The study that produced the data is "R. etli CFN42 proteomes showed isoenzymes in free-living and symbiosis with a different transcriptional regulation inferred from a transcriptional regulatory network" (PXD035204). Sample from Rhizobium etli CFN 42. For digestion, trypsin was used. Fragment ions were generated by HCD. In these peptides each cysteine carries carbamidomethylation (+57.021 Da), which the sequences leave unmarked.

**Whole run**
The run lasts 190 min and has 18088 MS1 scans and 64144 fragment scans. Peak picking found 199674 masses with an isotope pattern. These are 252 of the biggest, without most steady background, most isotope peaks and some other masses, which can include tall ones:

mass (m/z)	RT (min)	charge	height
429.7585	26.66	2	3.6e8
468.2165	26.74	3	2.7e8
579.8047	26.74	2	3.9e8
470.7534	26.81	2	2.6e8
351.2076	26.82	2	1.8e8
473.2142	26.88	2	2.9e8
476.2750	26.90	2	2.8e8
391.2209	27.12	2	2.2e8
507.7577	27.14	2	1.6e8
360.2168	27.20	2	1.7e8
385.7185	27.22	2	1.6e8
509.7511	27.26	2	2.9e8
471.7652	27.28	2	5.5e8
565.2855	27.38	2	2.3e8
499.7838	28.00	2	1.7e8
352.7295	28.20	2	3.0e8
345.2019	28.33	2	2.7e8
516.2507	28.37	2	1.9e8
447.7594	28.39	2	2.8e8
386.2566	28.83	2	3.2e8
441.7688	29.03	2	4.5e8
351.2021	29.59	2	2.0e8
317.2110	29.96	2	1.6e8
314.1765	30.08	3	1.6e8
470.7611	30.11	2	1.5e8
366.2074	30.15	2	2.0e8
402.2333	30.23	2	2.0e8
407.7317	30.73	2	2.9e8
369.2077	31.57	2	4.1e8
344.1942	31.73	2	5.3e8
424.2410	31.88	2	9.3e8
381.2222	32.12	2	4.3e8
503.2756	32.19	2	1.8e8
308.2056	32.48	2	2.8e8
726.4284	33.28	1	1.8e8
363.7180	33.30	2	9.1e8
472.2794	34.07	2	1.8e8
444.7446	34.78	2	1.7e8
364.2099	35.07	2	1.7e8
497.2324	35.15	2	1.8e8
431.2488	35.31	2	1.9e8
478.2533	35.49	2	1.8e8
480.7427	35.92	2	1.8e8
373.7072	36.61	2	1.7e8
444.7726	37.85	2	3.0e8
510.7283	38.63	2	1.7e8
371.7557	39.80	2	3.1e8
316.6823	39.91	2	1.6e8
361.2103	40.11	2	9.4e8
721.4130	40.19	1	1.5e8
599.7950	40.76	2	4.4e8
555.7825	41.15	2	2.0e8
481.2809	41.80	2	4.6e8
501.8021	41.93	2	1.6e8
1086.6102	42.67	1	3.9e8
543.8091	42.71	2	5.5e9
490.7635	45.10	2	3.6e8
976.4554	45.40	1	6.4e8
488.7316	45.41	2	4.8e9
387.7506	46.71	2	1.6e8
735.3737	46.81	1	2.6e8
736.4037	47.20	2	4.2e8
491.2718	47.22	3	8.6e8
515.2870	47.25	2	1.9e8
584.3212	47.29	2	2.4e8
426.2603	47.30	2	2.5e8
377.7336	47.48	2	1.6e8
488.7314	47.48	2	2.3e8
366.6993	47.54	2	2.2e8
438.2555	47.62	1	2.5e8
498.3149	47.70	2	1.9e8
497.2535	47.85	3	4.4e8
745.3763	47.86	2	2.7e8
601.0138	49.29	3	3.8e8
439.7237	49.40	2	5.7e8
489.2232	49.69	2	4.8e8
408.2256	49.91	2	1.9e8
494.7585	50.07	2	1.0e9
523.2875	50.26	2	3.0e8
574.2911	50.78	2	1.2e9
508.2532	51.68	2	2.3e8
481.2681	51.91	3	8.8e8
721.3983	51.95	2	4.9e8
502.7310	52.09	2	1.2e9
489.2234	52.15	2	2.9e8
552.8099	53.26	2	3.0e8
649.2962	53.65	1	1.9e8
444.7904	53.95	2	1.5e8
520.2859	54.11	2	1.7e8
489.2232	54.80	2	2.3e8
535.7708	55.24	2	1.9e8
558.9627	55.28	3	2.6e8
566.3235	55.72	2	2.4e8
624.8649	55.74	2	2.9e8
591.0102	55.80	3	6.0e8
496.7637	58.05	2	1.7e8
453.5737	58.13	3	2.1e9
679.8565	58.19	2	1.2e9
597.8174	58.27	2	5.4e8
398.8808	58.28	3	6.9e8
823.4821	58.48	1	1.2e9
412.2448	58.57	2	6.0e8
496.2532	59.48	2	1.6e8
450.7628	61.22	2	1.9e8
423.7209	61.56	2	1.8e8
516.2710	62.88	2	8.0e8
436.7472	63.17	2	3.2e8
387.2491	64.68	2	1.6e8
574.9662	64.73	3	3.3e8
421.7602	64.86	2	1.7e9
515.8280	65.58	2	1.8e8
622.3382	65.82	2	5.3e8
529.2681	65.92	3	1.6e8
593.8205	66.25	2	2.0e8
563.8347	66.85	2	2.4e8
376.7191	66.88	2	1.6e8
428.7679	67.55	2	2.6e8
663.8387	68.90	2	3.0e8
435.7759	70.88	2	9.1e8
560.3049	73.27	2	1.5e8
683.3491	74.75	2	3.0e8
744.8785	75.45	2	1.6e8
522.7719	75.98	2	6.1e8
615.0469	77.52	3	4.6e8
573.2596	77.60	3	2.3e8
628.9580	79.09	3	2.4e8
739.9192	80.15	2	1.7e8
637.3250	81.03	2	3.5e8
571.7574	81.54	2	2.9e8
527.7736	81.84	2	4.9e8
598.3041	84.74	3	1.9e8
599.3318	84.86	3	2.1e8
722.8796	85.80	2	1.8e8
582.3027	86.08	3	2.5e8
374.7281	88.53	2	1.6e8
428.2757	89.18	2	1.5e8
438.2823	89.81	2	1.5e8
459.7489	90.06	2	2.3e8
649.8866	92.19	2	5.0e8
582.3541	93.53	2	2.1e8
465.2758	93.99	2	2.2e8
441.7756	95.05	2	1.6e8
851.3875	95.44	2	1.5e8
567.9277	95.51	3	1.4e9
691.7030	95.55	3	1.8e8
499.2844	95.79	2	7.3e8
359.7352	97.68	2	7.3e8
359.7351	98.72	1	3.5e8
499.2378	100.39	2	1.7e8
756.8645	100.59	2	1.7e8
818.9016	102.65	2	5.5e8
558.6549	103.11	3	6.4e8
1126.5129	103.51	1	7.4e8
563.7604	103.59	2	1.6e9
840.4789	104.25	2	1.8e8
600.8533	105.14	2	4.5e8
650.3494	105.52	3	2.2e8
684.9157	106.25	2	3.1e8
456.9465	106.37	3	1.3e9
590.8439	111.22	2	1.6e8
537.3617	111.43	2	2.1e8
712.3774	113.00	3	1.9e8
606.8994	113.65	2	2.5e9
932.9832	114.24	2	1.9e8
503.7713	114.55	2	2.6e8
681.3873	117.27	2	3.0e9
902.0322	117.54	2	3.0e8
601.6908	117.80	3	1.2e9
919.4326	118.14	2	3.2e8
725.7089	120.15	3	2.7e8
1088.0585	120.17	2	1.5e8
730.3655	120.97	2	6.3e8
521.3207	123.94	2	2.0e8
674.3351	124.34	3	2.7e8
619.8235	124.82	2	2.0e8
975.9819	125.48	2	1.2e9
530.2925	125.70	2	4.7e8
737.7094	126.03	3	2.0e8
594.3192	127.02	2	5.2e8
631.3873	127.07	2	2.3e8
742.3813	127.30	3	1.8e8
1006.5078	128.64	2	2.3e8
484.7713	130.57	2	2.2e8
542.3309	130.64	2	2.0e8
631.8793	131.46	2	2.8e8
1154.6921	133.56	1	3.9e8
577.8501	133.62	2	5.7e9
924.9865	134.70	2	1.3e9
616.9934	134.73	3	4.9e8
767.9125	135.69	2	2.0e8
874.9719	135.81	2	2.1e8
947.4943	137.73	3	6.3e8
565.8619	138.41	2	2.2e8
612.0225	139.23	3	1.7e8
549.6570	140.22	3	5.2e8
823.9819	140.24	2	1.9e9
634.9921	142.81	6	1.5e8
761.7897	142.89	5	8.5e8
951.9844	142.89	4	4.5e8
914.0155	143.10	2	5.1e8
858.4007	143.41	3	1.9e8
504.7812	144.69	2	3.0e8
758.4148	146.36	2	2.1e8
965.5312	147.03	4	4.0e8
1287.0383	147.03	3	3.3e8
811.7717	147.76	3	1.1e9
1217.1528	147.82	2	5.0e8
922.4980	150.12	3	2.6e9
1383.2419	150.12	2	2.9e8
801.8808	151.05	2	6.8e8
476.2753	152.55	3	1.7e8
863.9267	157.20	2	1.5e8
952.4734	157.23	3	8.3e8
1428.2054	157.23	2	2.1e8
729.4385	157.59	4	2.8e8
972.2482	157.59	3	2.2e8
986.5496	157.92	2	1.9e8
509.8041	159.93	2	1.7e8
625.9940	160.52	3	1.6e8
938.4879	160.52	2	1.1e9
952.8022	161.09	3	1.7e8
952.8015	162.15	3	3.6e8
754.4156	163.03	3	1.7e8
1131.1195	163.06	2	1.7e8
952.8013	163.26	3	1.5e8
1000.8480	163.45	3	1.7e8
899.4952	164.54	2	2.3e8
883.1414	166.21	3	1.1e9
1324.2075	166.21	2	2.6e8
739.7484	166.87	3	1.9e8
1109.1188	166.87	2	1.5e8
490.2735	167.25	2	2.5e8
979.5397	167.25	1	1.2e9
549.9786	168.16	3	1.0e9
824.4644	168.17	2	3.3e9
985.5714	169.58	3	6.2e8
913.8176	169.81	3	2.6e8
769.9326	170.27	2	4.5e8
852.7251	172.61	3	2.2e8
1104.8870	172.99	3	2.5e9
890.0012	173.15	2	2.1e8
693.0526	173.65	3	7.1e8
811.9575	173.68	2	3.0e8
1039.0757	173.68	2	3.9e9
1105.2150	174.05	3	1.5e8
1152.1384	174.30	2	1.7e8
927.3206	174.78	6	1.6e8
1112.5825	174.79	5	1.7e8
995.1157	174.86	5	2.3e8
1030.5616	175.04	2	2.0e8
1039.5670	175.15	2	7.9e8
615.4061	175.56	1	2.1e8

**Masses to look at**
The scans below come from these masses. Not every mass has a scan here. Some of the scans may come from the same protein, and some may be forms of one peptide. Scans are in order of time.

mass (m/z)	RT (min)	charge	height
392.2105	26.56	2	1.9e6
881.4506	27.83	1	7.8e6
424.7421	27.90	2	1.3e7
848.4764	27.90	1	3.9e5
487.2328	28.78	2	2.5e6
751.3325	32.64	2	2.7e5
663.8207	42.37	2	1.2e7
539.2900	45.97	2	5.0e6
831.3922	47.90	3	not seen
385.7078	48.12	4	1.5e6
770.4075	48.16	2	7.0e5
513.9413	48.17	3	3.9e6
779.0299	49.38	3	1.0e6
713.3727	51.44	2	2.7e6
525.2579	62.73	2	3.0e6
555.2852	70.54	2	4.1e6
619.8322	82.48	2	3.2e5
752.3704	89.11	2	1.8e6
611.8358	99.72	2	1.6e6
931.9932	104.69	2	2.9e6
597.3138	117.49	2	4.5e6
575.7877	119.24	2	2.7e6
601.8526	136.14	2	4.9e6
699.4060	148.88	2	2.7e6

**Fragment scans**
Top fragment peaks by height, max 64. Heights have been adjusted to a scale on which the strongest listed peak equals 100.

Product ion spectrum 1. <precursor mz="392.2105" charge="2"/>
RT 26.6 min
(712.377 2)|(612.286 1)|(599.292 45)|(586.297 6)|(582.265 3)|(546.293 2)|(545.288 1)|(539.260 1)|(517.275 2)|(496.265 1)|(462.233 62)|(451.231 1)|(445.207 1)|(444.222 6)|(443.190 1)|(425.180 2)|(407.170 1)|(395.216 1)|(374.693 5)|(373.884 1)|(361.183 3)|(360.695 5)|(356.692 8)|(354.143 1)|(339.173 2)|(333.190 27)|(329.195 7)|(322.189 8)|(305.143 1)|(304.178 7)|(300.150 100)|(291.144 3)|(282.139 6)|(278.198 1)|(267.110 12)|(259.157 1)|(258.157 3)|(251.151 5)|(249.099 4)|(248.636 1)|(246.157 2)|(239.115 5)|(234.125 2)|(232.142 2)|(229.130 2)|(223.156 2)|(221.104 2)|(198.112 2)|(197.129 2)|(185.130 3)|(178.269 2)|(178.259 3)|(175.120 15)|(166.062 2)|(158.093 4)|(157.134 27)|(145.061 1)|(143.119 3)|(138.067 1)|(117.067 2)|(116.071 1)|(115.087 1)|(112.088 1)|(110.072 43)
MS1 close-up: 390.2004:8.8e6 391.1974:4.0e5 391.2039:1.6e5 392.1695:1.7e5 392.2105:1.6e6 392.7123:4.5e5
Proposed peptide: ALHESAR
How sure: confident, 99%
Other candidates: none found
From: 3-hydroxyisobutyryl-CoA hydrolase (RHE_CH00571, Q2KCP7)
Annotated peaks: 300.150 (y5++) | 462.233 (y4+) | 599.292 (y5+) | 110.072 (H immonium) | 157.134 (a2+) | 333.190 (y3+) | 175.120 (y1+) | 267.110 (int. HE) | 356.692 (y6++) | 322.189 (b3+) | 304.178 (b3-H2O+) | 444.222 (y4-H2O+) | 251.151 (int. LH) | 239.115 (int. HE-CO) | 158.093 (y1-NH3+) | 249.099 (int. HE-H2O) | 582.265 (y5-NH3+) | 291.144 (y5-H2O++) | 185.130 (b2+) | 246.157 (y2+) | 229.130 (y2-NH3+) | 712.377 (y6+) | 425.180 (int. HESA) | 223.156 (int. LH-CO) | 112.088 (R-NH3 immonium) | 445.207 (y4-NH3+) | 354.143 (int. HES) | 451.231 (b4+)

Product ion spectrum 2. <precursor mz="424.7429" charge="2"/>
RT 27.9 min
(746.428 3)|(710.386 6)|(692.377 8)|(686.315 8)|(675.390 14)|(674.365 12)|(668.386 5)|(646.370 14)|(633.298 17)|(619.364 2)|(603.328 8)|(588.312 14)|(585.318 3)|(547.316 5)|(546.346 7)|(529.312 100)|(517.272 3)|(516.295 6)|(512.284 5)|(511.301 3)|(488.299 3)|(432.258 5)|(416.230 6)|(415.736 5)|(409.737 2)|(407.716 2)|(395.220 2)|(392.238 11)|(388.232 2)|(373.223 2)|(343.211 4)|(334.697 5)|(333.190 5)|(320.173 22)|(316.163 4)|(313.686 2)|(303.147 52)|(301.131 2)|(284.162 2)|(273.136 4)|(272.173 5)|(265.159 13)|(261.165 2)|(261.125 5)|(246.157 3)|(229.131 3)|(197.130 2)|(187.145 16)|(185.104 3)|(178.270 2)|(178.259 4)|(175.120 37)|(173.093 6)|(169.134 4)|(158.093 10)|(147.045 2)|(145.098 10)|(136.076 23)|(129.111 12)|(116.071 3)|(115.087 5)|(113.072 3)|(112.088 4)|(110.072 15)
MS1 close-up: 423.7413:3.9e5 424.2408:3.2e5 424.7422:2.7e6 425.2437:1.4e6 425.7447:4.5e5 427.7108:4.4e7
Proposed peptide: YRPVSAR
How sure: confident, 99%
Other candidates: none found
From: DNA polymerase III subunit gamma/tau (dnaX, Q2KDY5)
Annotated peaks: 529.312 (y5+) | 303.147 (b2-NH3+) | 175.120 (y1+) | 136.076 (Y immonium) | 320.173 (b2+) | 646.370 (a6+) | 265.159 (y5++) | 674.365 (b6+) | 158.093 (y1-NH3+) | 603.328 (b5+) | 516.295 (b4+) | 416.230 (precursor-NH3++) | 333.190 (y3+) | 668.386 (y6-NH3+) | 334.697 (y6-NH3++) | 415.736 (precursor-H2O++) | 512.284 (y5-NH3+) | 432.258 (y4+) | 343.211 (y6++) | 316.163 (y3-NH3+) | 169.134 (int. PV-CO) | 112.088 (R-NH3 immonium) | 585.318 (b5-H2O+) | 488.299 (a4+) | 229.131 (y2-NH3+) | 511.301 (y5-H2O+) | 246.157 (y2+) | 284.162 (int. PVS) | 197.130 (int. PV)

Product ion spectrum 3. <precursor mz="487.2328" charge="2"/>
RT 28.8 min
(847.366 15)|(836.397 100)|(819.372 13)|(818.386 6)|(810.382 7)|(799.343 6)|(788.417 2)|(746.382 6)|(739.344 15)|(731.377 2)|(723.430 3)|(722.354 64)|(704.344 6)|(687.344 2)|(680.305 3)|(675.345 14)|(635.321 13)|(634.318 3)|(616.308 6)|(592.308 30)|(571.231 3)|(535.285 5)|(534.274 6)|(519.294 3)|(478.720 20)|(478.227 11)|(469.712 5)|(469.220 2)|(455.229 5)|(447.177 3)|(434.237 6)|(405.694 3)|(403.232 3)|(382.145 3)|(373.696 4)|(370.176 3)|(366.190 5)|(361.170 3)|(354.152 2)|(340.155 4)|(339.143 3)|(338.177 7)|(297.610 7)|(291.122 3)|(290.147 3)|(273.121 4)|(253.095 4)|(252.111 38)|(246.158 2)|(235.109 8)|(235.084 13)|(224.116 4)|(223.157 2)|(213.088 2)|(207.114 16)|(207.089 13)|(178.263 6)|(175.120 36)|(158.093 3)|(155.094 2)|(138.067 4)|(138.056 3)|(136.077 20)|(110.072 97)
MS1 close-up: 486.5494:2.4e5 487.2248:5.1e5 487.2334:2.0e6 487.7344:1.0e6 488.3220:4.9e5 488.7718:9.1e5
Proposed peptide: HNSTMIDR
How sure: confident, 99%
Other candidates: none found
From: 3-hydroxyisobutyryl-CoA hydrolase (RHE_CH00571, Q2KCP7)
Annotated peaks: 836.397 (y7+) | 110.072 (H immonium) | 722.354 (y6+) | 252.111 (b2+) | 175.120 (y1+) | 478.720 (precursor-NH3++) | 819.372 (y7-NH3+) | 235.084 (b2-NH3+) | 635.321 (y5+) | 478.227 (precursor-H2O++) | 534.274 (y4+) | 818.386 (y7-H2O+) | 799.343 (b7+) | 704.344 (y6-H2O+) | 224.116 (a2+) | 273.121 (y2-NH3+) | 339.143 (b3+) | 158.093 (y1-NH3+) | 571.231 (b5+) | 290.147 (y2+) | 403.232 (y3+)
Looks chimeric with: YAM(ox)GTSTAR, charge 2, m/z 487.23; its peaks: 235.109 (b2+) | 246.158 (y2+) | 382.145 (b3+) | 434.237 (y4+) | 535.285 (y5+) | 592.308 (y6+) | 739.344 (y7+) | 810.382 (y8+)

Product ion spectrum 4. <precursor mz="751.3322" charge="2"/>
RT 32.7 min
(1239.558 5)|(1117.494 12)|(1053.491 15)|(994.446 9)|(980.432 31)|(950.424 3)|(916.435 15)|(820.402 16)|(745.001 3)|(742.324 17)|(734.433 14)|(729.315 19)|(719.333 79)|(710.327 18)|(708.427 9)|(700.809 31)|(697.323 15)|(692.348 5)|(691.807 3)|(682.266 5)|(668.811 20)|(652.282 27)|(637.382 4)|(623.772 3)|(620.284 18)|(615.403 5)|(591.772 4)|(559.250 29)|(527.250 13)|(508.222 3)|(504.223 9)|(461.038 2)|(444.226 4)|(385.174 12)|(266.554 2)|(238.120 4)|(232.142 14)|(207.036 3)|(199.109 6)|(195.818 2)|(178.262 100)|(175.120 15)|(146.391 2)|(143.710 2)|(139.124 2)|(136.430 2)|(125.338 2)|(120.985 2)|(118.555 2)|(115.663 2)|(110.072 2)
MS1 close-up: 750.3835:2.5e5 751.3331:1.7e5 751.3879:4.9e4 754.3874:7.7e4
Proposed peptide: TPGEHCQAIM(ox)EGR
How sure: confident, 99%
Other candidates: none found
From: DNA polymerase III subunit gamma/tau (dnaX, Q2KDY5)
Annotated peaks: 719.333 (precursor-CH4SO++) | 700.809 (y12++) | 980.432 (y8+) | 559.250 (y9++) | 652.282 (y11++) | 668.811 (y12-CH4SO++) | 620.284 (y11-CH4SO++) | 742.324 (precursor-H2O++) | 820.402 (y7+) | 1053.491 (y9-CH4SO+) | 175.120 (y1+) | 916.435 (y8-CH4SO+) | 232.142 (y2+) | 527.250 (y9-CH4SO++) | 385.174 (b4+) | 1117.494 (y9+) | 504.223 (b5-H2O+) | 994.446 (b9+) | 199.109 (b2+) | 682.266 (b6+) | 692.348 (y6+) | 1239.558 (y11-CH4SO+) | 238.120 (b3-H2O+) | 591.772 (y10-CH4SO++) | 444.226 (y4-CH4SO+) | 508.222 (y4+) | 691.807 (y12-H2O++) | 623.772 (y10++) | 110.072 (H immonium)

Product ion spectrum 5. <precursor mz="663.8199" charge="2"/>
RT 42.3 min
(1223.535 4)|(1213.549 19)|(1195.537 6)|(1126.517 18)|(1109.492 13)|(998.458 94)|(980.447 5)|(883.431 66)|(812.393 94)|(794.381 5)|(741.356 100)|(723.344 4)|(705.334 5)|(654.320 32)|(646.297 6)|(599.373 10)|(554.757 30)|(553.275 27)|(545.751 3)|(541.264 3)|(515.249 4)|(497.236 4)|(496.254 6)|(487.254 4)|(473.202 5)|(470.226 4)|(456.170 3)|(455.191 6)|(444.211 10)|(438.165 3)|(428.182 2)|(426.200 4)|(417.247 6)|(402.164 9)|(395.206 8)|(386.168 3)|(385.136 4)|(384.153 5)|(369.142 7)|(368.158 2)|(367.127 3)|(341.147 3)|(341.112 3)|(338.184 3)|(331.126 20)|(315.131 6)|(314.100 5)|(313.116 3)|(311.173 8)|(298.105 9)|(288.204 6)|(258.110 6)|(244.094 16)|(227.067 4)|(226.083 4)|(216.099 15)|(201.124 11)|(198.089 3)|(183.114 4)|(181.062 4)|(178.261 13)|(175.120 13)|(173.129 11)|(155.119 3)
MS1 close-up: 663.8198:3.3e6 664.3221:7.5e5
Proposed peptide: LSQDAASTGTGYR
How sure: confident, 99%
Other candidates: none found
From: DNA polymerase III subunit gamma/tau (dnaX, Q2KDY5)
Annotated peaks: 741.356 (y7+) | 998.458 (y10+) | 812.393 (y8+) | 883.431 (y9+) | 654.320 (y6+) | 554.757 (y11-H2O++) | 553.275 (y5+) | 331.126 (int. SQD) | 1213.549 (y12+) | 1126.517 (y11+) | 244.094 (int. QD) | 216.099 (int. SQ) | 1109.492 (y11-NH3+) | 175.120 (y1+) | 173.129 (a2+) | 201.124 (b2+) | 444.211 (b4+) | 402.164 (int. SQDA) | 395.206 (y3+) | 311.173 (b3-H2O+) | 496.254 (y4+) | 258.110 (int. DAA) | 315.131 (int. QDA) | 1195.537 (y12-H2O+) | 980.447 (y10-H2O+) | 794.381 (y8-H2O+) | 515.249 (b5+) | 426.200 (b4-H2O+) | 183.114 (b2-H2O+) | 487.254 (a5+) | 497.236 (b5-H2O+) | 723.344 (y7-H2O+) | 313.116 (int. SQD-H2O) | 198.089 (int. SQ-H2O) | 338.184 (y2+) | 386.168 (int. QDAA)

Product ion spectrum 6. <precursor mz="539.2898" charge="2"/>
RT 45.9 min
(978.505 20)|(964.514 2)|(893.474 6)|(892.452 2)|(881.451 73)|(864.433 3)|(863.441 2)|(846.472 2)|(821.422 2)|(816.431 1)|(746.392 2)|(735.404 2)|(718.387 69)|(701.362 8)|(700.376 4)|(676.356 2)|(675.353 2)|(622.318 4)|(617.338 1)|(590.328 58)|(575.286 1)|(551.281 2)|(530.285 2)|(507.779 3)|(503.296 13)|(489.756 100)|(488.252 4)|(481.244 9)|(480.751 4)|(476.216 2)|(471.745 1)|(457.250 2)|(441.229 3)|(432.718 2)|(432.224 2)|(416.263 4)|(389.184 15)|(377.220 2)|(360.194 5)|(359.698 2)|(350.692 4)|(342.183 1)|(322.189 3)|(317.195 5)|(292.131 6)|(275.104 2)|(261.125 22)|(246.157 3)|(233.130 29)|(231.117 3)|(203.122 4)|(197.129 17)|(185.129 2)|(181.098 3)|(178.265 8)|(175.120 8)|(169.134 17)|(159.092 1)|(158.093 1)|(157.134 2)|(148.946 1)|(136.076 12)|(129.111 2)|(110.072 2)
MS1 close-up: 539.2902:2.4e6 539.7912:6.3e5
Proposed peptide: VPYQSSVAAR
How sure: confident, 99%
Other candidates: none found
From: DNA polymerase III subunit gamma/tau (dnaX, Q2KDY5)
Annotated peaks: 489.756 (y9++) | 881.451 (y8+) | 718.387 (y7+) | 590.328 (y6+) | 233.130 (int. PY-CO) | 261.125 (int. PY) | 978.505 (y9+) | 169.134 (a2+) | 197.129 (b2+) | 389.184 (int. PYQ) | 503.296 (y5+) | 136.076 (Y immonium) | 481.244 (y9-NH3++) | 175.120 (y1+) | 701.362 (y7-NH3+) | 292.131 (int. YQ) | 317.195 (y3+) | 360.194 (b3+) | 416.263 (y4+) | 488.252 (b4+) | 350.692 (y7-H2O++) | 700.376 (y7-H2O+) | 480.751 (y9-H2O++) | 441.229 (y8++) | 246.157 (y2+) | 476.216 (int. PYQS) | 359.698 (y7++) | 432.718 (y8-NH3++) | 432.224 (y8-H2O++) | 863.441 (y8-H2O+) | 530.285 (precursor-H2O++) | 342.183 (b3-H2O+) | 158.093 (y1-NH3+) | 575.286 (b5+)

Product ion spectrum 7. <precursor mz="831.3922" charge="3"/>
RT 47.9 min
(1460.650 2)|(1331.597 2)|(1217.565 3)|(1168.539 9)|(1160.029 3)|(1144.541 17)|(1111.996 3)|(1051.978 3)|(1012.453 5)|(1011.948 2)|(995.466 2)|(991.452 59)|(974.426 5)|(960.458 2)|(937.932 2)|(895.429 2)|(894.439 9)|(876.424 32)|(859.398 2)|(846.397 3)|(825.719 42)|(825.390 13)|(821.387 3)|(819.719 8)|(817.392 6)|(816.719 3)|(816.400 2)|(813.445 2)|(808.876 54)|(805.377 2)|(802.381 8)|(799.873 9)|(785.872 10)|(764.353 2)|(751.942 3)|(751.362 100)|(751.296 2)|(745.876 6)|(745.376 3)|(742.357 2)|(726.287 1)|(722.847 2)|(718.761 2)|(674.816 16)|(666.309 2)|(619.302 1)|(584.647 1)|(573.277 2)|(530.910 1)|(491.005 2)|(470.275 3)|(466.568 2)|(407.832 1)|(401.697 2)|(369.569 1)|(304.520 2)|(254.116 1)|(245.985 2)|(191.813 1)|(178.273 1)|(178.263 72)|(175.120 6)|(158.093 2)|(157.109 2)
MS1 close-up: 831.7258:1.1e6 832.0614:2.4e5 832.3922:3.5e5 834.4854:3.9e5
Proposed peptide: RLAEFSGDN(deam)GGSRPSSAPSGGGGGGTR
How sure: fairly confident, 90%
Other candidates: none found
From: DNA polymerase III subunit gamma/tau (dnaX, Q2KDY5)
Annotated peaks: 751.362 (y18++) | 991.452 (b9+) | 808.876 (y19++) | 825.719 (precursor-NH3+++) | 876.424 (b8+) | 1144.541 (y14+) | 674.816 (b13++) | 825.390 (precursor-H2O+++) | 799.873 (y19-H2O++) | 1168.539 (y26++) | 802.381 (y10+) | 175.120 (y1+) | 974.426 (b9-NH3+) | 1012.453 (y23++ 13C) | 470.275 (b4+) | 1051.978 (b23++) | 1111.996 (y25++) | 1160.029 (y26-NH3++) | 742.357 (y18-H2O++) | 859.398 (b8-NH3+) | 1331.597 (b13-NH3+) | 960.458 (y12+) | 1011.948 (y23++) | 937.932 (b19++) | 666.309 (b13-NH3++) | 722.847 (y17++) | 401.697 (y10++) | 157.109 (y1-H2O+) | 158.093 (y1-NH3+)

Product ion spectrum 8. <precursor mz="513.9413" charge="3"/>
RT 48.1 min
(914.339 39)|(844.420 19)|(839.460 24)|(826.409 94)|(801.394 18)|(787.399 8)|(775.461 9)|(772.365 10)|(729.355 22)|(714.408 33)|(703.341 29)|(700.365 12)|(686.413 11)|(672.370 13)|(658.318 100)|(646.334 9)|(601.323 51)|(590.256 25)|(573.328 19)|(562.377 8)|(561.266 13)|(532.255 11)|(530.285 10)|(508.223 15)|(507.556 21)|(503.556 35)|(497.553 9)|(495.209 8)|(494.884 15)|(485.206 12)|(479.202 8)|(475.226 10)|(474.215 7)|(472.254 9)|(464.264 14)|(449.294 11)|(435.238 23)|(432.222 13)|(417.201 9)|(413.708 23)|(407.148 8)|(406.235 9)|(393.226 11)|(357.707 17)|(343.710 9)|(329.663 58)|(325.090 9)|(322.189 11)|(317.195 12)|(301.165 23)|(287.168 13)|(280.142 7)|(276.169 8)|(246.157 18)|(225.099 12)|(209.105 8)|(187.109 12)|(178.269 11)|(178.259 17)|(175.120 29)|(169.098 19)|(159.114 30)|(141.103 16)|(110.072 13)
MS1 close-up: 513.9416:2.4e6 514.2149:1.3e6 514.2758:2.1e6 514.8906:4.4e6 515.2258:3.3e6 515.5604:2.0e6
Proposed peptide: LAHAAHLPAPEDAAR
How sure: confident, 99%
Other candidates: none found
From: DNA polymerase III subunit gamma/tau (dnaX, Q2KDY5)
Annotated peaks: 658.318 (y6+) | 826.409 (y8+) | 329.663 (y6++) | 601.323 (b6+) | 714.408 (b7+) | 175.120 (y1+) | 413.708 (y8++) | 301.165 (b6++) | 729.355 (y7+) | 573.328 (a6+) | 169.098 (int. PA) | 246.157 (y2+) | 357.707 (b7++) | 141.103 (int. PA-CO) | 464.264 (b5+) | 432.222 (y4+) | 561.266 (y5+) | 110.072 (H immonium) | 317.195 (y3+) | 393.226 (b4+) | 686.413 (a7+) | 322.189 (b3+) | 417.201 (int. HAAH) | 406.235 (b8++) | 209.105 (int. AH) | 280.142 (int. AHA)

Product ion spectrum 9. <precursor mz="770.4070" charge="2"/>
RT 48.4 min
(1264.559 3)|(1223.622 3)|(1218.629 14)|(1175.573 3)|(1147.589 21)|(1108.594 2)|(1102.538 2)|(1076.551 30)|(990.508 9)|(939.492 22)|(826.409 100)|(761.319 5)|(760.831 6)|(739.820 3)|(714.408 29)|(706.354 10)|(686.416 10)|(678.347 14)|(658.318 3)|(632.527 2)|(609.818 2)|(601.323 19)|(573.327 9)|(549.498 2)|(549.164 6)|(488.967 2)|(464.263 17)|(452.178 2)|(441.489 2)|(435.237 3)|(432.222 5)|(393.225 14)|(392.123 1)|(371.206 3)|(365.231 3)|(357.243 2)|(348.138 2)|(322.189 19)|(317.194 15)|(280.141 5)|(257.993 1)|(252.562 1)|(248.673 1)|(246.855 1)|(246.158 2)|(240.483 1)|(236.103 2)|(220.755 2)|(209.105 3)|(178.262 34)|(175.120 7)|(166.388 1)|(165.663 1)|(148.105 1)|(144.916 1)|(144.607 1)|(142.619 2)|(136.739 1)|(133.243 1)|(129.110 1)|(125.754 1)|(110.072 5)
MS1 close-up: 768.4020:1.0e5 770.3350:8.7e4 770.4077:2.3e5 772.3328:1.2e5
Same neutral mass as scan 8, in a different charge state and at about the same time. Shared peaks include that scan's b6+, b7+, y1+, y2+, y3+, y4+, y6+ and y8+.
Proposed peptide: LAHAAHLPAPEDAAR
How sure: confident, 99%
Other candidates: none found
From: DNA polymerase III subunit gamma/tau (dnaX, Q2KDY5)
Annotated peaks: 826.409 (y8+) | 1076.551 (y10+) | 714.408 (b7+) | 939.492 (y9+) | 1147.589 (y11+) | 322.189 (b3+) | 601.323 (b6+) | 464.263 (b5+) | 317.194 (y3+) | 678.347 (y13++) | 1218.629 (y12+) | 393.225 (b4+) | 686.416 (a7+) | 573.327 (a6+) | 175.120 (y1+) | 110.072 (H immonium) | 280.141 (int. AHA) | 432.222 (y4+) | 658.318 (y6+) | 209.105 (int. AH) | 365.231 (a4+) | 1223.622 (b12+) | 609.818 (y12++) | 246.158 (y2+) | 1108.594 (b11+)

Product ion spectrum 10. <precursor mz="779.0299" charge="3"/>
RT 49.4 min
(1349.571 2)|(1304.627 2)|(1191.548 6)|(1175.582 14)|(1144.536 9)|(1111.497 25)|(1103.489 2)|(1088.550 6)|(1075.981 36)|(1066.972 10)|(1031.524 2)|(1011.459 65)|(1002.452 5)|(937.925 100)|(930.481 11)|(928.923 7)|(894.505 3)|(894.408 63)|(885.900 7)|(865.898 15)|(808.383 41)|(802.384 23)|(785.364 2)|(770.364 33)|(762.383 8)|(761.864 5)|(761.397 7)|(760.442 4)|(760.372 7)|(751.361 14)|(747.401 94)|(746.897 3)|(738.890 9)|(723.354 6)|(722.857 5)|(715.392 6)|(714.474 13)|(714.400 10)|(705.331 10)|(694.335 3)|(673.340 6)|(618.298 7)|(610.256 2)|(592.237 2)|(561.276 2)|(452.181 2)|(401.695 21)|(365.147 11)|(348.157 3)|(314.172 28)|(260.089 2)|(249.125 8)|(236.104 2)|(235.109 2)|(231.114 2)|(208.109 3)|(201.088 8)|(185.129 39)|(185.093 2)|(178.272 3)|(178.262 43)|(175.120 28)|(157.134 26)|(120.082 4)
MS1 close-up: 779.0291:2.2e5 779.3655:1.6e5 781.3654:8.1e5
Relative to scan 7, the neutral mass is about 157.09 Da lighter. Recurring here: scan 7's y1+, y10+, y10++, y14+, y17++ and y18++.
Proposed peptide: LAEFSGDNGGSRPSSAPSGGGGGGTR
How sure: confident, 99%
Other candidates: none found
From: DNA polymerase III subunit gamma/tau (dnaX, Q2KDY5)
Annotated peaks: 937.925 (y22++) | 1011.459 (y23++) | 894.408 (y21++) | 808.383 (y19++) | 185.129 (b2+) | 1075.981 (y24++) | 175.120 (y1+) | 314.172 (b3+) | 157.134 (a2+) | 1111.497 (y25++) | 802.384 (y10+) | 401.695 (y10++) | 865.898 (y20++) | 751.361 (y18++) | 1066.972 (y24-H2O++) | 705.331 (y9+) | 1144.536 (y14+) | 201.088 (int. AE) | 928.923 (y22-H2O++) | 885.900 (y21-NH3++) | 618.298 (y8+) | 723.354 (y17++ 13C) | 1191.548 (b12+) | 722.857 (y17++) | 1002.452 (y23-H2O++) | 120.082 (F immonium) | 348.157 (int. AEF) | 694.335 (y16++) | 561.276 (y7+) | 235.109 (int. FS) | 185.093 (int. PS) | 785.364 (y10-NH3+) | 260.089 (int. SGD)

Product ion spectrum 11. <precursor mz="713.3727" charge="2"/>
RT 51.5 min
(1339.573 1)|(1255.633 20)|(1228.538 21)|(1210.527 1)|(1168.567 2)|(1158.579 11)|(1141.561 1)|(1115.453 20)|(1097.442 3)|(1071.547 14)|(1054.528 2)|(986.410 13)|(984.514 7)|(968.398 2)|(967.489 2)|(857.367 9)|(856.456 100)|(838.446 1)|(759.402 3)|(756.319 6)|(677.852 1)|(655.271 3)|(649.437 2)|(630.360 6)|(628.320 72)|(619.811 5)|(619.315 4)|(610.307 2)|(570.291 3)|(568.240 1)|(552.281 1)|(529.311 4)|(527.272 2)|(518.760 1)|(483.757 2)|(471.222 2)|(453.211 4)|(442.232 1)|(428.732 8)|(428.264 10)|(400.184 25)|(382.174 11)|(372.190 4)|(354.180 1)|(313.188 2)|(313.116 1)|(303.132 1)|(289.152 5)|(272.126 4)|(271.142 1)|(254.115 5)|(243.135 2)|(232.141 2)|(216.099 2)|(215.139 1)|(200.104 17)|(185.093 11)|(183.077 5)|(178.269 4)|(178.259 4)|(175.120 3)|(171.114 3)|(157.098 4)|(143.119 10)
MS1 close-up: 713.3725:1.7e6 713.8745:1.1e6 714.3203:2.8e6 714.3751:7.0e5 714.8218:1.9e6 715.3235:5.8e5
Proposed peptide: AVPSSQPETTPVGR
How sure: confident, 99%
Other candidates: none found
From: DNA polymerase III subunit gamma/tau (dnaX, Q2KDY5)
Annotated peaks: 856.456 (y8+) | 628.320 (y12++) | 400.184 (int. PSSQ) | 1255.633 (y12+) | 1071.547 (y10+) | 1158.579 (y11+) | 185.093 (int. PS) | 428.264 (y4+) | 143.119 (a2+) | 428.732 (y8++) | 984.514 (y9+) | 630.360 (y6+) | 254.115 (int. PSS-H2O) | 619.811 (y12-NH3++) | 619.315 (y12-H2O++) | 157.098 (int. VG) | 272.126 (int. PSS) | 529.311 (y5+) | 175.120 (y1+) | 171.114 (b2+) | 759.402 (y7+) | 570.291 (b6+) | 216.099 (int. SQ) | 967.489 (y9-NH3+) | 483.757 (y9-H2O++) | 232.141 (y2+) | 527.272 (y10-H2O++) | 1054.528 (y10-NH3+) | 552.281 (b6-H2O+) | 1141.561 (y11-NH3+) | 677.852 (y13++) | 303.132 (int. SSQ) | 442.232 (b5+) | 838.446 (y8-H2O+)

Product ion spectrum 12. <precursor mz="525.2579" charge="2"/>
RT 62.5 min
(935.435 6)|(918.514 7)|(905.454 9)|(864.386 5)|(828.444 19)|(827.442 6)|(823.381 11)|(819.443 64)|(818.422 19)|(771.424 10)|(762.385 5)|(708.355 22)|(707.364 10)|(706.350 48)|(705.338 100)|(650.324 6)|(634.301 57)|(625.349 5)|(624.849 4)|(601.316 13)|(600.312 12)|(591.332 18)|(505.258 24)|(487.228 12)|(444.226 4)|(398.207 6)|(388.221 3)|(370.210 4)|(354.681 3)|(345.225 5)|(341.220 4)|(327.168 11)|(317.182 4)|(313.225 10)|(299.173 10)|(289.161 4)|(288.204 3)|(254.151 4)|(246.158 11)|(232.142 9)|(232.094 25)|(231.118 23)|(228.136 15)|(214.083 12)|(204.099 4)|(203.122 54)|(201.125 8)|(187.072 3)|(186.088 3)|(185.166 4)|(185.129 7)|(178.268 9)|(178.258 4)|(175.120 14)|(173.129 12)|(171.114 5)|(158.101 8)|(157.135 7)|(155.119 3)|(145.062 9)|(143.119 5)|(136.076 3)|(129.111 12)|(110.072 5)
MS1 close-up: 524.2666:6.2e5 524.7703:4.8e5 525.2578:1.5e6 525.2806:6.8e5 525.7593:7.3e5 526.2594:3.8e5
Proposed peptide: SGSLAECLGR
How sure: confident, 99%
Other candidates: none found
From: 3-hydroxyisobutyryl-CoA hydrolase (RHE_CH00571, Q2KCP7)
Annotated peaks: 705.338 (y6+) | 634.301 (y5+) | 232.094 (b3+) | 505.258 (y4+) | 818.422 (y7+) | 175.120 (y1+) | 214.083 (b3-H2O+) | 327.168 (b4-H2O+) | 232.142 (y2+) | 145.062 (b2+) | 905.454 (y8+) | 398.207 (b5-H2O+) | 345.225 (y3+) | 204.099 (a3+) | 444.226 (y8-H2O++)

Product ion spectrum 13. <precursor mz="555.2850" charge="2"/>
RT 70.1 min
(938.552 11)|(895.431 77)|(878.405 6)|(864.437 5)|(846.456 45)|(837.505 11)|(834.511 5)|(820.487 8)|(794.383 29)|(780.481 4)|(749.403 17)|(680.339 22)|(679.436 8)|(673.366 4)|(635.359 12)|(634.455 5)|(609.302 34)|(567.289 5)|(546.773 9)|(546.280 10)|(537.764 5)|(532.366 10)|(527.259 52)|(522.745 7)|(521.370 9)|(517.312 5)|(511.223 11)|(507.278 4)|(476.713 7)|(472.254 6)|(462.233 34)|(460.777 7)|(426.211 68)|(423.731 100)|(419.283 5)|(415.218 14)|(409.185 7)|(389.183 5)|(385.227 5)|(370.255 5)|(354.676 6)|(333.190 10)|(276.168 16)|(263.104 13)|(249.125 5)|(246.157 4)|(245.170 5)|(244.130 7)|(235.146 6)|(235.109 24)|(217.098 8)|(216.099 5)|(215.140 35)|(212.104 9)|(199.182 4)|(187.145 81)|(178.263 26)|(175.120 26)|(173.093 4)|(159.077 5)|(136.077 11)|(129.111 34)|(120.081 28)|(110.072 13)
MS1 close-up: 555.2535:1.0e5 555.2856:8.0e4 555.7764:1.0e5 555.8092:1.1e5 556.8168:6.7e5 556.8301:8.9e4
Proposed peptide: TLTNAFETGR
How sure: confident, 99%
Other candidates: none found
From: DNA polymerase III subunit gamma/tau (dnaX, Q2KDY5)
Annotated peaks: 187.145 (a2+) | 895.431 (y8+) | 215.140 (b2+) | 462.233 (y4+) | 609.302 (y5+) | 794.383 (y7+) | 120.081 (F immonium) | 175.120 (y1+) | 680.339 (y6+) | 333.190 (y3+) | 546.280 (precursor-H2O++) | 546.773 (precursor-NH3++) | 878.405 (y8-NH3+) | 389.183 (y7-NH3++)

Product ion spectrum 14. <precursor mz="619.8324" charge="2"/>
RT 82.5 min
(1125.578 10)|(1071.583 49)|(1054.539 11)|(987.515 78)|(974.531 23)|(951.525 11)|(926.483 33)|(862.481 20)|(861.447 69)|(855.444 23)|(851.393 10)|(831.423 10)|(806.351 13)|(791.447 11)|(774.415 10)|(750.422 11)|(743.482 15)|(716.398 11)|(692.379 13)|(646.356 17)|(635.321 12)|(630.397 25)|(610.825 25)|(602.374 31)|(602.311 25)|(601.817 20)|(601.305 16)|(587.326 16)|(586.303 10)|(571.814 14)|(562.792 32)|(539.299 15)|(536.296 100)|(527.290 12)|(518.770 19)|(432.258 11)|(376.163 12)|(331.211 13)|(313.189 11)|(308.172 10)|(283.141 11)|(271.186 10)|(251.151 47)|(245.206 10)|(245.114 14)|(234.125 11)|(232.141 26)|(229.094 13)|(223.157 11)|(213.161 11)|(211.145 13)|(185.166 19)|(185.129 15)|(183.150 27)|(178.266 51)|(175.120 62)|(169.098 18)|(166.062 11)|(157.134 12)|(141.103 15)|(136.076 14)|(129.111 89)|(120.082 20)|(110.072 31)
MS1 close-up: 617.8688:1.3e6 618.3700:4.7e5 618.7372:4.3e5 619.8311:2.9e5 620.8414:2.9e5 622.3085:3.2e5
Proposed peptide: IAQAYM(ox)LTGVR
How sure: confident, 99%
Other candidates: none found
From: DNA polymerase III subunit gamma/tau (dnaX, Q2KDY5)
Annotated peaks: 175.120 (y1+) | 926.483 (y8+) | 610.825 (precursor-H2O++) | 855.444 (y7+) | 862.481 (y8-CH4SO+) | 518.770 (y9-H2O++) | 185.129 (b2+) | 136.076 (Y immonium) | 692.379 (y6+) | 331.211 (y3+) | 157.134 (a2+) | 791.447 (y7-CH4SO+) | 432.258 (y4+) | 313.189 (b3+) | 1054.539 (y9+) | 1125.578 (y10+)

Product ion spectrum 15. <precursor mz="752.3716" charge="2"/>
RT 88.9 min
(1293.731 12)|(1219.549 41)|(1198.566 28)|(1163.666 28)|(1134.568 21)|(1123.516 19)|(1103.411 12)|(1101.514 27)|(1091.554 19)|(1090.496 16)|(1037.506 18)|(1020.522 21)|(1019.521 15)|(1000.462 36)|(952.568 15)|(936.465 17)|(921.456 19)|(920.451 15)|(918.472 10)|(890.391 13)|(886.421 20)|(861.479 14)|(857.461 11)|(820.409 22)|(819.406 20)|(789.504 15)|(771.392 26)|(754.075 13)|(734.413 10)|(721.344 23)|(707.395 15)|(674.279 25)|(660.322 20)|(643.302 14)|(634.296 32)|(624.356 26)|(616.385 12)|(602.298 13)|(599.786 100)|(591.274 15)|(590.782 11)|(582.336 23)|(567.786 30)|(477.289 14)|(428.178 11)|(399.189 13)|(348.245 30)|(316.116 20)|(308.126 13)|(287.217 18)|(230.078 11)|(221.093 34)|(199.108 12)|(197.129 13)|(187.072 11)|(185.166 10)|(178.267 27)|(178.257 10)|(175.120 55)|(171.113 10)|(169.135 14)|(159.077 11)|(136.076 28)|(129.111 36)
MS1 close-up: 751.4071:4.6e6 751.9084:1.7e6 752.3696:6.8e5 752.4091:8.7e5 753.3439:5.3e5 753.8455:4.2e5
Proposed peptide: DAEVATVVATGEGER
How sure: tentative, 60%
Other candidates: none found
From: 3-hydroxyisobutyryl-CoA hydrolase (RHE_CH00571, Q2KCP7), if the peptide is right
Annotated peaks: 175.120 (y1+) | 316.116 (b3+) | 187.072 (b2+) | 159.077 (a2+)

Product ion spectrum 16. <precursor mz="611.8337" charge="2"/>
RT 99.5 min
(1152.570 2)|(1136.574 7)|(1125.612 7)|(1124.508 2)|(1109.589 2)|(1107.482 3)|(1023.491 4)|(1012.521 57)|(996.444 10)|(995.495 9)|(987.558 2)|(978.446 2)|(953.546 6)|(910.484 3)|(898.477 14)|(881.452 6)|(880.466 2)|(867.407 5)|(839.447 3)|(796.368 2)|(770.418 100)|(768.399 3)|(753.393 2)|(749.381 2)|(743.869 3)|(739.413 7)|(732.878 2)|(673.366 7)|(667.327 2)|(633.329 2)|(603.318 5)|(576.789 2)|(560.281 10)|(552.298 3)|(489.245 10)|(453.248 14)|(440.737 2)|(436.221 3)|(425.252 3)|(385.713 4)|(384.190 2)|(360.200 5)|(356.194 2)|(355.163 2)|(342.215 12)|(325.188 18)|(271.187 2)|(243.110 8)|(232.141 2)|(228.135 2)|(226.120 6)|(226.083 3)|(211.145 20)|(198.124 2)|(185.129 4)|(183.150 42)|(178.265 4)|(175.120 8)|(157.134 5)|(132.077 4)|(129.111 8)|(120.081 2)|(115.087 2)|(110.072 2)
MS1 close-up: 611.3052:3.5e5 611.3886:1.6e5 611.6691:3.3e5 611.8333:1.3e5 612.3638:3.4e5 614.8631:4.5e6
Compared with scan 14, this peptide measures about 16.00 Da lighter. Recurring here: scan 14's b2+ and y1+. Shifted by that mass: that scan's y7+ to 839.447, y8+ to 910.484, y10+ to 1109.589.
Proposed peptide: IAQAYMLTGVR
How sure: fairly confident, 90%
Other candidates: none found
From: DNA polymerase III subunit gamma/tau (dnaX, Q2KDY5)
Annotated peaks: 175.120 (y1+) | 157.134 (a2+) | 603.318 (precursor-NH3++) | 185.129 (b2+) | 910.484 (y8+) | 839.447 (y7+) | 1109.589 (y10+)

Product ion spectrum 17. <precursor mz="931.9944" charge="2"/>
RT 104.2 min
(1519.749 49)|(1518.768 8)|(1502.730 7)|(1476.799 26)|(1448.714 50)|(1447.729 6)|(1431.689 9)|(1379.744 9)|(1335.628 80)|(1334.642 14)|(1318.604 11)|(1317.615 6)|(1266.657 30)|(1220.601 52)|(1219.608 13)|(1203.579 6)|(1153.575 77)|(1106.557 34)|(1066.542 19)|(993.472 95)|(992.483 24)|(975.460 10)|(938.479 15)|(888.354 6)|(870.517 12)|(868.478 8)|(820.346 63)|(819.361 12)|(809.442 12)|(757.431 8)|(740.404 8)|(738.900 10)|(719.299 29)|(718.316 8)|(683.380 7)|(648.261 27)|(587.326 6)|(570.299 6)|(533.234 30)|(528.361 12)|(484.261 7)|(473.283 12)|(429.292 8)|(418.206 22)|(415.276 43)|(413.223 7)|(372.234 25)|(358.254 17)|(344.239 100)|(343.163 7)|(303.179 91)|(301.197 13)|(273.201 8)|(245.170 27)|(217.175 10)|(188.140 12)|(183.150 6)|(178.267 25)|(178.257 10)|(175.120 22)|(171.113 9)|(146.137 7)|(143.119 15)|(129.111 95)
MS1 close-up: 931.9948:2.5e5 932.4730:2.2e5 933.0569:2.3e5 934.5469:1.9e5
Proposed peptide: no reliable match

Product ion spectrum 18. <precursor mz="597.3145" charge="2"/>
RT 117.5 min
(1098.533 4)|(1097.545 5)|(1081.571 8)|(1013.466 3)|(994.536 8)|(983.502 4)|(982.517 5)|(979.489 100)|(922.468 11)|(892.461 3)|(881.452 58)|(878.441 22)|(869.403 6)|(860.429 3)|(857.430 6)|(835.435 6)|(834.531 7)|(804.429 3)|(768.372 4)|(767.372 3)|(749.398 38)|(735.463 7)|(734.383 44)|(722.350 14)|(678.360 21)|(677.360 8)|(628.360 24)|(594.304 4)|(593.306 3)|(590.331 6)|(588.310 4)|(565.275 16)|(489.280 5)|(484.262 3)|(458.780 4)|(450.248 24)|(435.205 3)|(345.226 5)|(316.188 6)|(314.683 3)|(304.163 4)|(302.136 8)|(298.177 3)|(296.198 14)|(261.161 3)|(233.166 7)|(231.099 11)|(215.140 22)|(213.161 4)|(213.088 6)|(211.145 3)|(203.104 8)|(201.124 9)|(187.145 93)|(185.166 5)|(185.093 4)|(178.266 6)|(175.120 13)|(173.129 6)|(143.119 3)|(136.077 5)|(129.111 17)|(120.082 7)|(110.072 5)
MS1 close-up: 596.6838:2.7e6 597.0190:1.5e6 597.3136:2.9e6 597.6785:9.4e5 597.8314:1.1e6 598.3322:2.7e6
Proposed peptide: TITEALDGFAR
How sure: confident, 99%
Other candidates: none found
From: 3-hydroxyisobutyryl-CoA hydrolase (RHE_CH00571, Q2KCP7)
Annotated peaks: 979.489 (y9+) | 187.145 (a2+) | 749.398 (y7+) | 450.248 (y4+) | 215.140 (b2+) | 878.441 (y8+) | 678.360 (y6+) | 565.275 (y5+) | 175.120 (y1+) | 231.099 (int. TE) | 302.136 (int. TEA) | 203.104 (int. TE-CO) | 120.082 (F immonium) | 213.088 (int. TE-H2O) | 316.188 (b3+) | 588.310 (precursor-H2O++) | 298.177 (b3-H2O+) | 860.429 (y8-H2O+)

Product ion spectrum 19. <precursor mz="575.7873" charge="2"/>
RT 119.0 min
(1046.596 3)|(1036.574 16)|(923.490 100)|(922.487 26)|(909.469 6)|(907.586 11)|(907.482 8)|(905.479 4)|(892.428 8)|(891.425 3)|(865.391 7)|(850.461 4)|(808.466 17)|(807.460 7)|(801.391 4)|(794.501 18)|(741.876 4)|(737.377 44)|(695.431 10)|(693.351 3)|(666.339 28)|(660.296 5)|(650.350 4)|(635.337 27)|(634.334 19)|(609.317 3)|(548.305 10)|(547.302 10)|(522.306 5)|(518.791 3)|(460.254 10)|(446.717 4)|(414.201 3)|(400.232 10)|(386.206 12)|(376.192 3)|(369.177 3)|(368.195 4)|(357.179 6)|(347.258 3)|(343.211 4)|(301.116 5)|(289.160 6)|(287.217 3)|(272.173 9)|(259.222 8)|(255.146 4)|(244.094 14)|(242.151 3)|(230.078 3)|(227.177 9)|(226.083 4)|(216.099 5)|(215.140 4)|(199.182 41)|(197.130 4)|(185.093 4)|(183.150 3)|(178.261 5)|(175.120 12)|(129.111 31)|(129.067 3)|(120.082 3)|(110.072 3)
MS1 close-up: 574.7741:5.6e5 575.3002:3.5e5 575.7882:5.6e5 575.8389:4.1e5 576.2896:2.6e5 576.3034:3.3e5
Proposed peptide: AGDGLAGTFWR
How sure: confident, 99%
Other candidates: none found
From: 3-hydroxyisobutyryl-CoA hydrolase (RHE_CH00571, Q2KCP7)
Annotated peaks: 737.377 (y6+) | 666.339 (y5+) | 244.094 (b3+) | 175.120 (y1+) | 386.206 (a5+) | 907.482 (y8+) | 357.179 (int. DGLA) | 216.099 (a3+) | 301.116 (b4+) | 850.461 (y7+) | 226.083 (b3-H2O+) | 414.201 (b5+) | 120.082 (F immonium) | 129.067 (b2+) | 242.151 (int. GLA) | 230.078 (int. GDG) | 609.317 (y4+)

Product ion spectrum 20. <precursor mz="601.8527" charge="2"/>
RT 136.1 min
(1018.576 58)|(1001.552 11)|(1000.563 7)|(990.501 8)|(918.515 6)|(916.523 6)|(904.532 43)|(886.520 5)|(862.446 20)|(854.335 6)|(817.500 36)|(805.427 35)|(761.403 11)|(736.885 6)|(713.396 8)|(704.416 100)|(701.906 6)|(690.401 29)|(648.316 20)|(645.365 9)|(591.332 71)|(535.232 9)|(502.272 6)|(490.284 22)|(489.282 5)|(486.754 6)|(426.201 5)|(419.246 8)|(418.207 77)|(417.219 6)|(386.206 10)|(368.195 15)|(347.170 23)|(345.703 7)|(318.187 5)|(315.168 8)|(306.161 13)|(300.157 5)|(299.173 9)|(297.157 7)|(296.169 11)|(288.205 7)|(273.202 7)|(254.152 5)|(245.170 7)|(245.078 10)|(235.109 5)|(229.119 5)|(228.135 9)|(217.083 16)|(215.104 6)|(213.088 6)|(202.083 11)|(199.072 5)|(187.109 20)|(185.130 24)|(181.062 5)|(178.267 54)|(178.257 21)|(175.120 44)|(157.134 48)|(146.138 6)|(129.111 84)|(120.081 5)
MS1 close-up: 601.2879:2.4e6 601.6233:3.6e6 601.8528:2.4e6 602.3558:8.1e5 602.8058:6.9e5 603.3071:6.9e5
Proposed peptide: ALNSLTLAMIR
How sure: fairly confident, 95%
Other candidates: none found
From: 3-hydroxyisobutyryl-CoA hydrolase (RHE_CH00571, Q2KCP7)
Annotated peaks: 704.416 (y6+) | 1018.576 (y9+) | 157.134 (a2+) | 175.120 (y1+) | 904.532 (y8+) | 817.500 (y7+) | 185.130 (b2+) | 490.284 (y4+) | 368.195 (b4-H2O+) | 1001.552 (y9-NH3+) | 386.206 (b4+) | 299.173 (b3+) | 315.168 (int. LNS) | 419.246 (y3+) | 297.157 (int. LNS-H2O) | 288.205 (y2+) | 1000.563 (y9-H2O+) | 417.219 (int. TLAM) | 886.520 (y8-H2O+)
Looks chimeric with: DVQTLINDMR, charge 2, m/z 602.81; its peaks: 215.104 (b2+) | 306.161 (y2+) | 535.232 (y4+) | 648.316 (y5+) | 761.403 (y6+) | 862.446 (y7+)

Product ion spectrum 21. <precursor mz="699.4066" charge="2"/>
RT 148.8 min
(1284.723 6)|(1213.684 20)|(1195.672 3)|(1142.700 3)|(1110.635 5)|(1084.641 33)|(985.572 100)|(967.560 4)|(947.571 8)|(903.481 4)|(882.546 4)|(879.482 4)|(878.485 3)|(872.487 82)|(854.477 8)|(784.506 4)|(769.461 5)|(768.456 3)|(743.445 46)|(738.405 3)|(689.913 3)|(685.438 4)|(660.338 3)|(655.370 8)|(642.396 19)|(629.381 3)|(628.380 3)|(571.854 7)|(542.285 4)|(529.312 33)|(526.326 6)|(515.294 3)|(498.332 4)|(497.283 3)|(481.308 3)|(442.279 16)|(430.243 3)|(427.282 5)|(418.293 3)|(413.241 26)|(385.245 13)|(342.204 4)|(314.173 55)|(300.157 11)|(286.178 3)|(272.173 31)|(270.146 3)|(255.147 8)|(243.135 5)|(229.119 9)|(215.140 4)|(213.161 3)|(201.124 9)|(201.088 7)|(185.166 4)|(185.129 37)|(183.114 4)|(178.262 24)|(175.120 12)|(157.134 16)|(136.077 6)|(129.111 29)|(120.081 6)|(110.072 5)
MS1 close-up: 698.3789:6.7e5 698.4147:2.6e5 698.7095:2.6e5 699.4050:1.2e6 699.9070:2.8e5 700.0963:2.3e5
Proposed peptide: LAEVIETLSGLPR
How sure: confident, 99%
Other candidates: none found
From: 3-hydroxyisobutyryl-CoA hydrolase (RHE_CH00571, Q2KCP7)
Annotated peaks: 985.572 (y9+) | 872.487 (y8+) | 314.173 (b3+) | 743.445 (y7+) | 185.129 (b2+) | 529.312 (y5+) | 1084.641 (y10+) | 272.173 (y2+) | 413.241 (b4+) | 1213.684 (y11+) | 642.396 (y6+) | 157.134 (a2+) | 442.279 (y4+) | 385.245 (a4+) | 175.120 (y1+) | 300.157 (int. AEV) | 229.119 (int. EV) | 201.124 (int. LS) | 854.477 (y8-H2O+) | 655.370 (b6+) | 255.147 (y2-NH3+) | 201.088 (int. AE) | 526.326 (b5+) | 1284.723 (y12+) | 243.135 (int. IE) | 498.332 (a5+) | 185.166 (int. VI-CO) | 967.560 (y9-H2O+) | 183.114 (int. LS-H2O) | 215.140 (int. TL) | 342.204 (int. EVI) | 213.161 (int. VI) | 1195.672 (y11-H2O+) | 286.178 (a3+) | 738.405 (b7-H2O+)

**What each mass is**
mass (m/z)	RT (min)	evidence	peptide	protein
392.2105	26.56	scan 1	ALHESAR	3-hydroxyisobutyryl-CoA hydrolase (Q2KCP7)
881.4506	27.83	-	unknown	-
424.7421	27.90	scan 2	YRPVSAR	dnaX
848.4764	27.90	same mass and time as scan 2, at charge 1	YRPVSAR	dnaX
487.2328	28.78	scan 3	HNSTMIDR	3-hydroxyisobutyryl-CoA hydrolase (Q2KCP7)
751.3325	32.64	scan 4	TPGEHCQAIM(ox)EGR	dnaX
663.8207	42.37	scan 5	LSQDAASTGTGYR	dnaX
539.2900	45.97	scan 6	VPYQSSVAAR	dnaX
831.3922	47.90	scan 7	RLAEFSGDN(deam)GGSRPSSAPSGGGGGGTR	dnaX
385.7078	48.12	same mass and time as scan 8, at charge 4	LAHAAHLPAPEDAAR	dnaX
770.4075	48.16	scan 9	LAHAAHLPAPEDAAR	dnaX
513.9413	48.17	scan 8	LAHAAHLPAPEDAAR	dnaX
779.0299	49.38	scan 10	LAEFSGDNGGSRPSSAPSGGGGGGTR	dnaX
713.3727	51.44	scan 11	AVPSSQPETTPVGR	dnaX
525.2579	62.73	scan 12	SGSLAECLGR	3-hydroxyisobutyryl-CoA hydrolase (Q2KCP7)
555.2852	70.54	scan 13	TLTNAFETGR	dnaX
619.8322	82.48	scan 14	IAQAYM(ox)LTGVR	dnaX
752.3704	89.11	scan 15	DAEVATVVATGEGER (uncertain)	3-hydroxyisobutyryl-CoA hydrolase (Q2KCP7), if the peptide is right
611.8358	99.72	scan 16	IAQAYMLTGVR	dnaX
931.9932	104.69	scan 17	unknown	-
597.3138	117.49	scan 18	TITEALDGFAR	3-hydroxyisobutyryl-CoA hydrolase (Q2KCP7)
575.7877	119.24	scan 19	AGDGLAGTFWR	3-hydroxyisobutyryl-CoA hydrolase (Q2KCP7)
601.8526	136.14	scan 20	ALNSLTLAMIR	3-hydroxyisobutyryl-CoA hydrolase (Q2KCP7)
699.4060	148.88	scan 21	LAEVIETLSGLPR	3-hydroxyisobutyryl-CoA hydrolase (Q2KCP7)

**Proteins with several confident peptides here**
- Scans 1, 3, 12, 18, 19, 20 and 21: 7 peptides of 3-hydroxyisobutyryl-CoA hydrolase (RHE_CH00571, Q2KCP7). These scans cover residues 24-45, 70-87, 190-202, 227-234 and 284-293 of its 350 residues. Scan 15 may belong here too.
- Scans 2, 4, 5, 6, 7, 8, 9, 10, 11, 13, 14 and 16: 10 peptides of DNA polymerase III subunit gamma/tau (dnaX, Q2KDY5). These scans cover residues 7-19, 43-63, 94-106, 133-139, 378-429 and 449-462 of its 624 residues.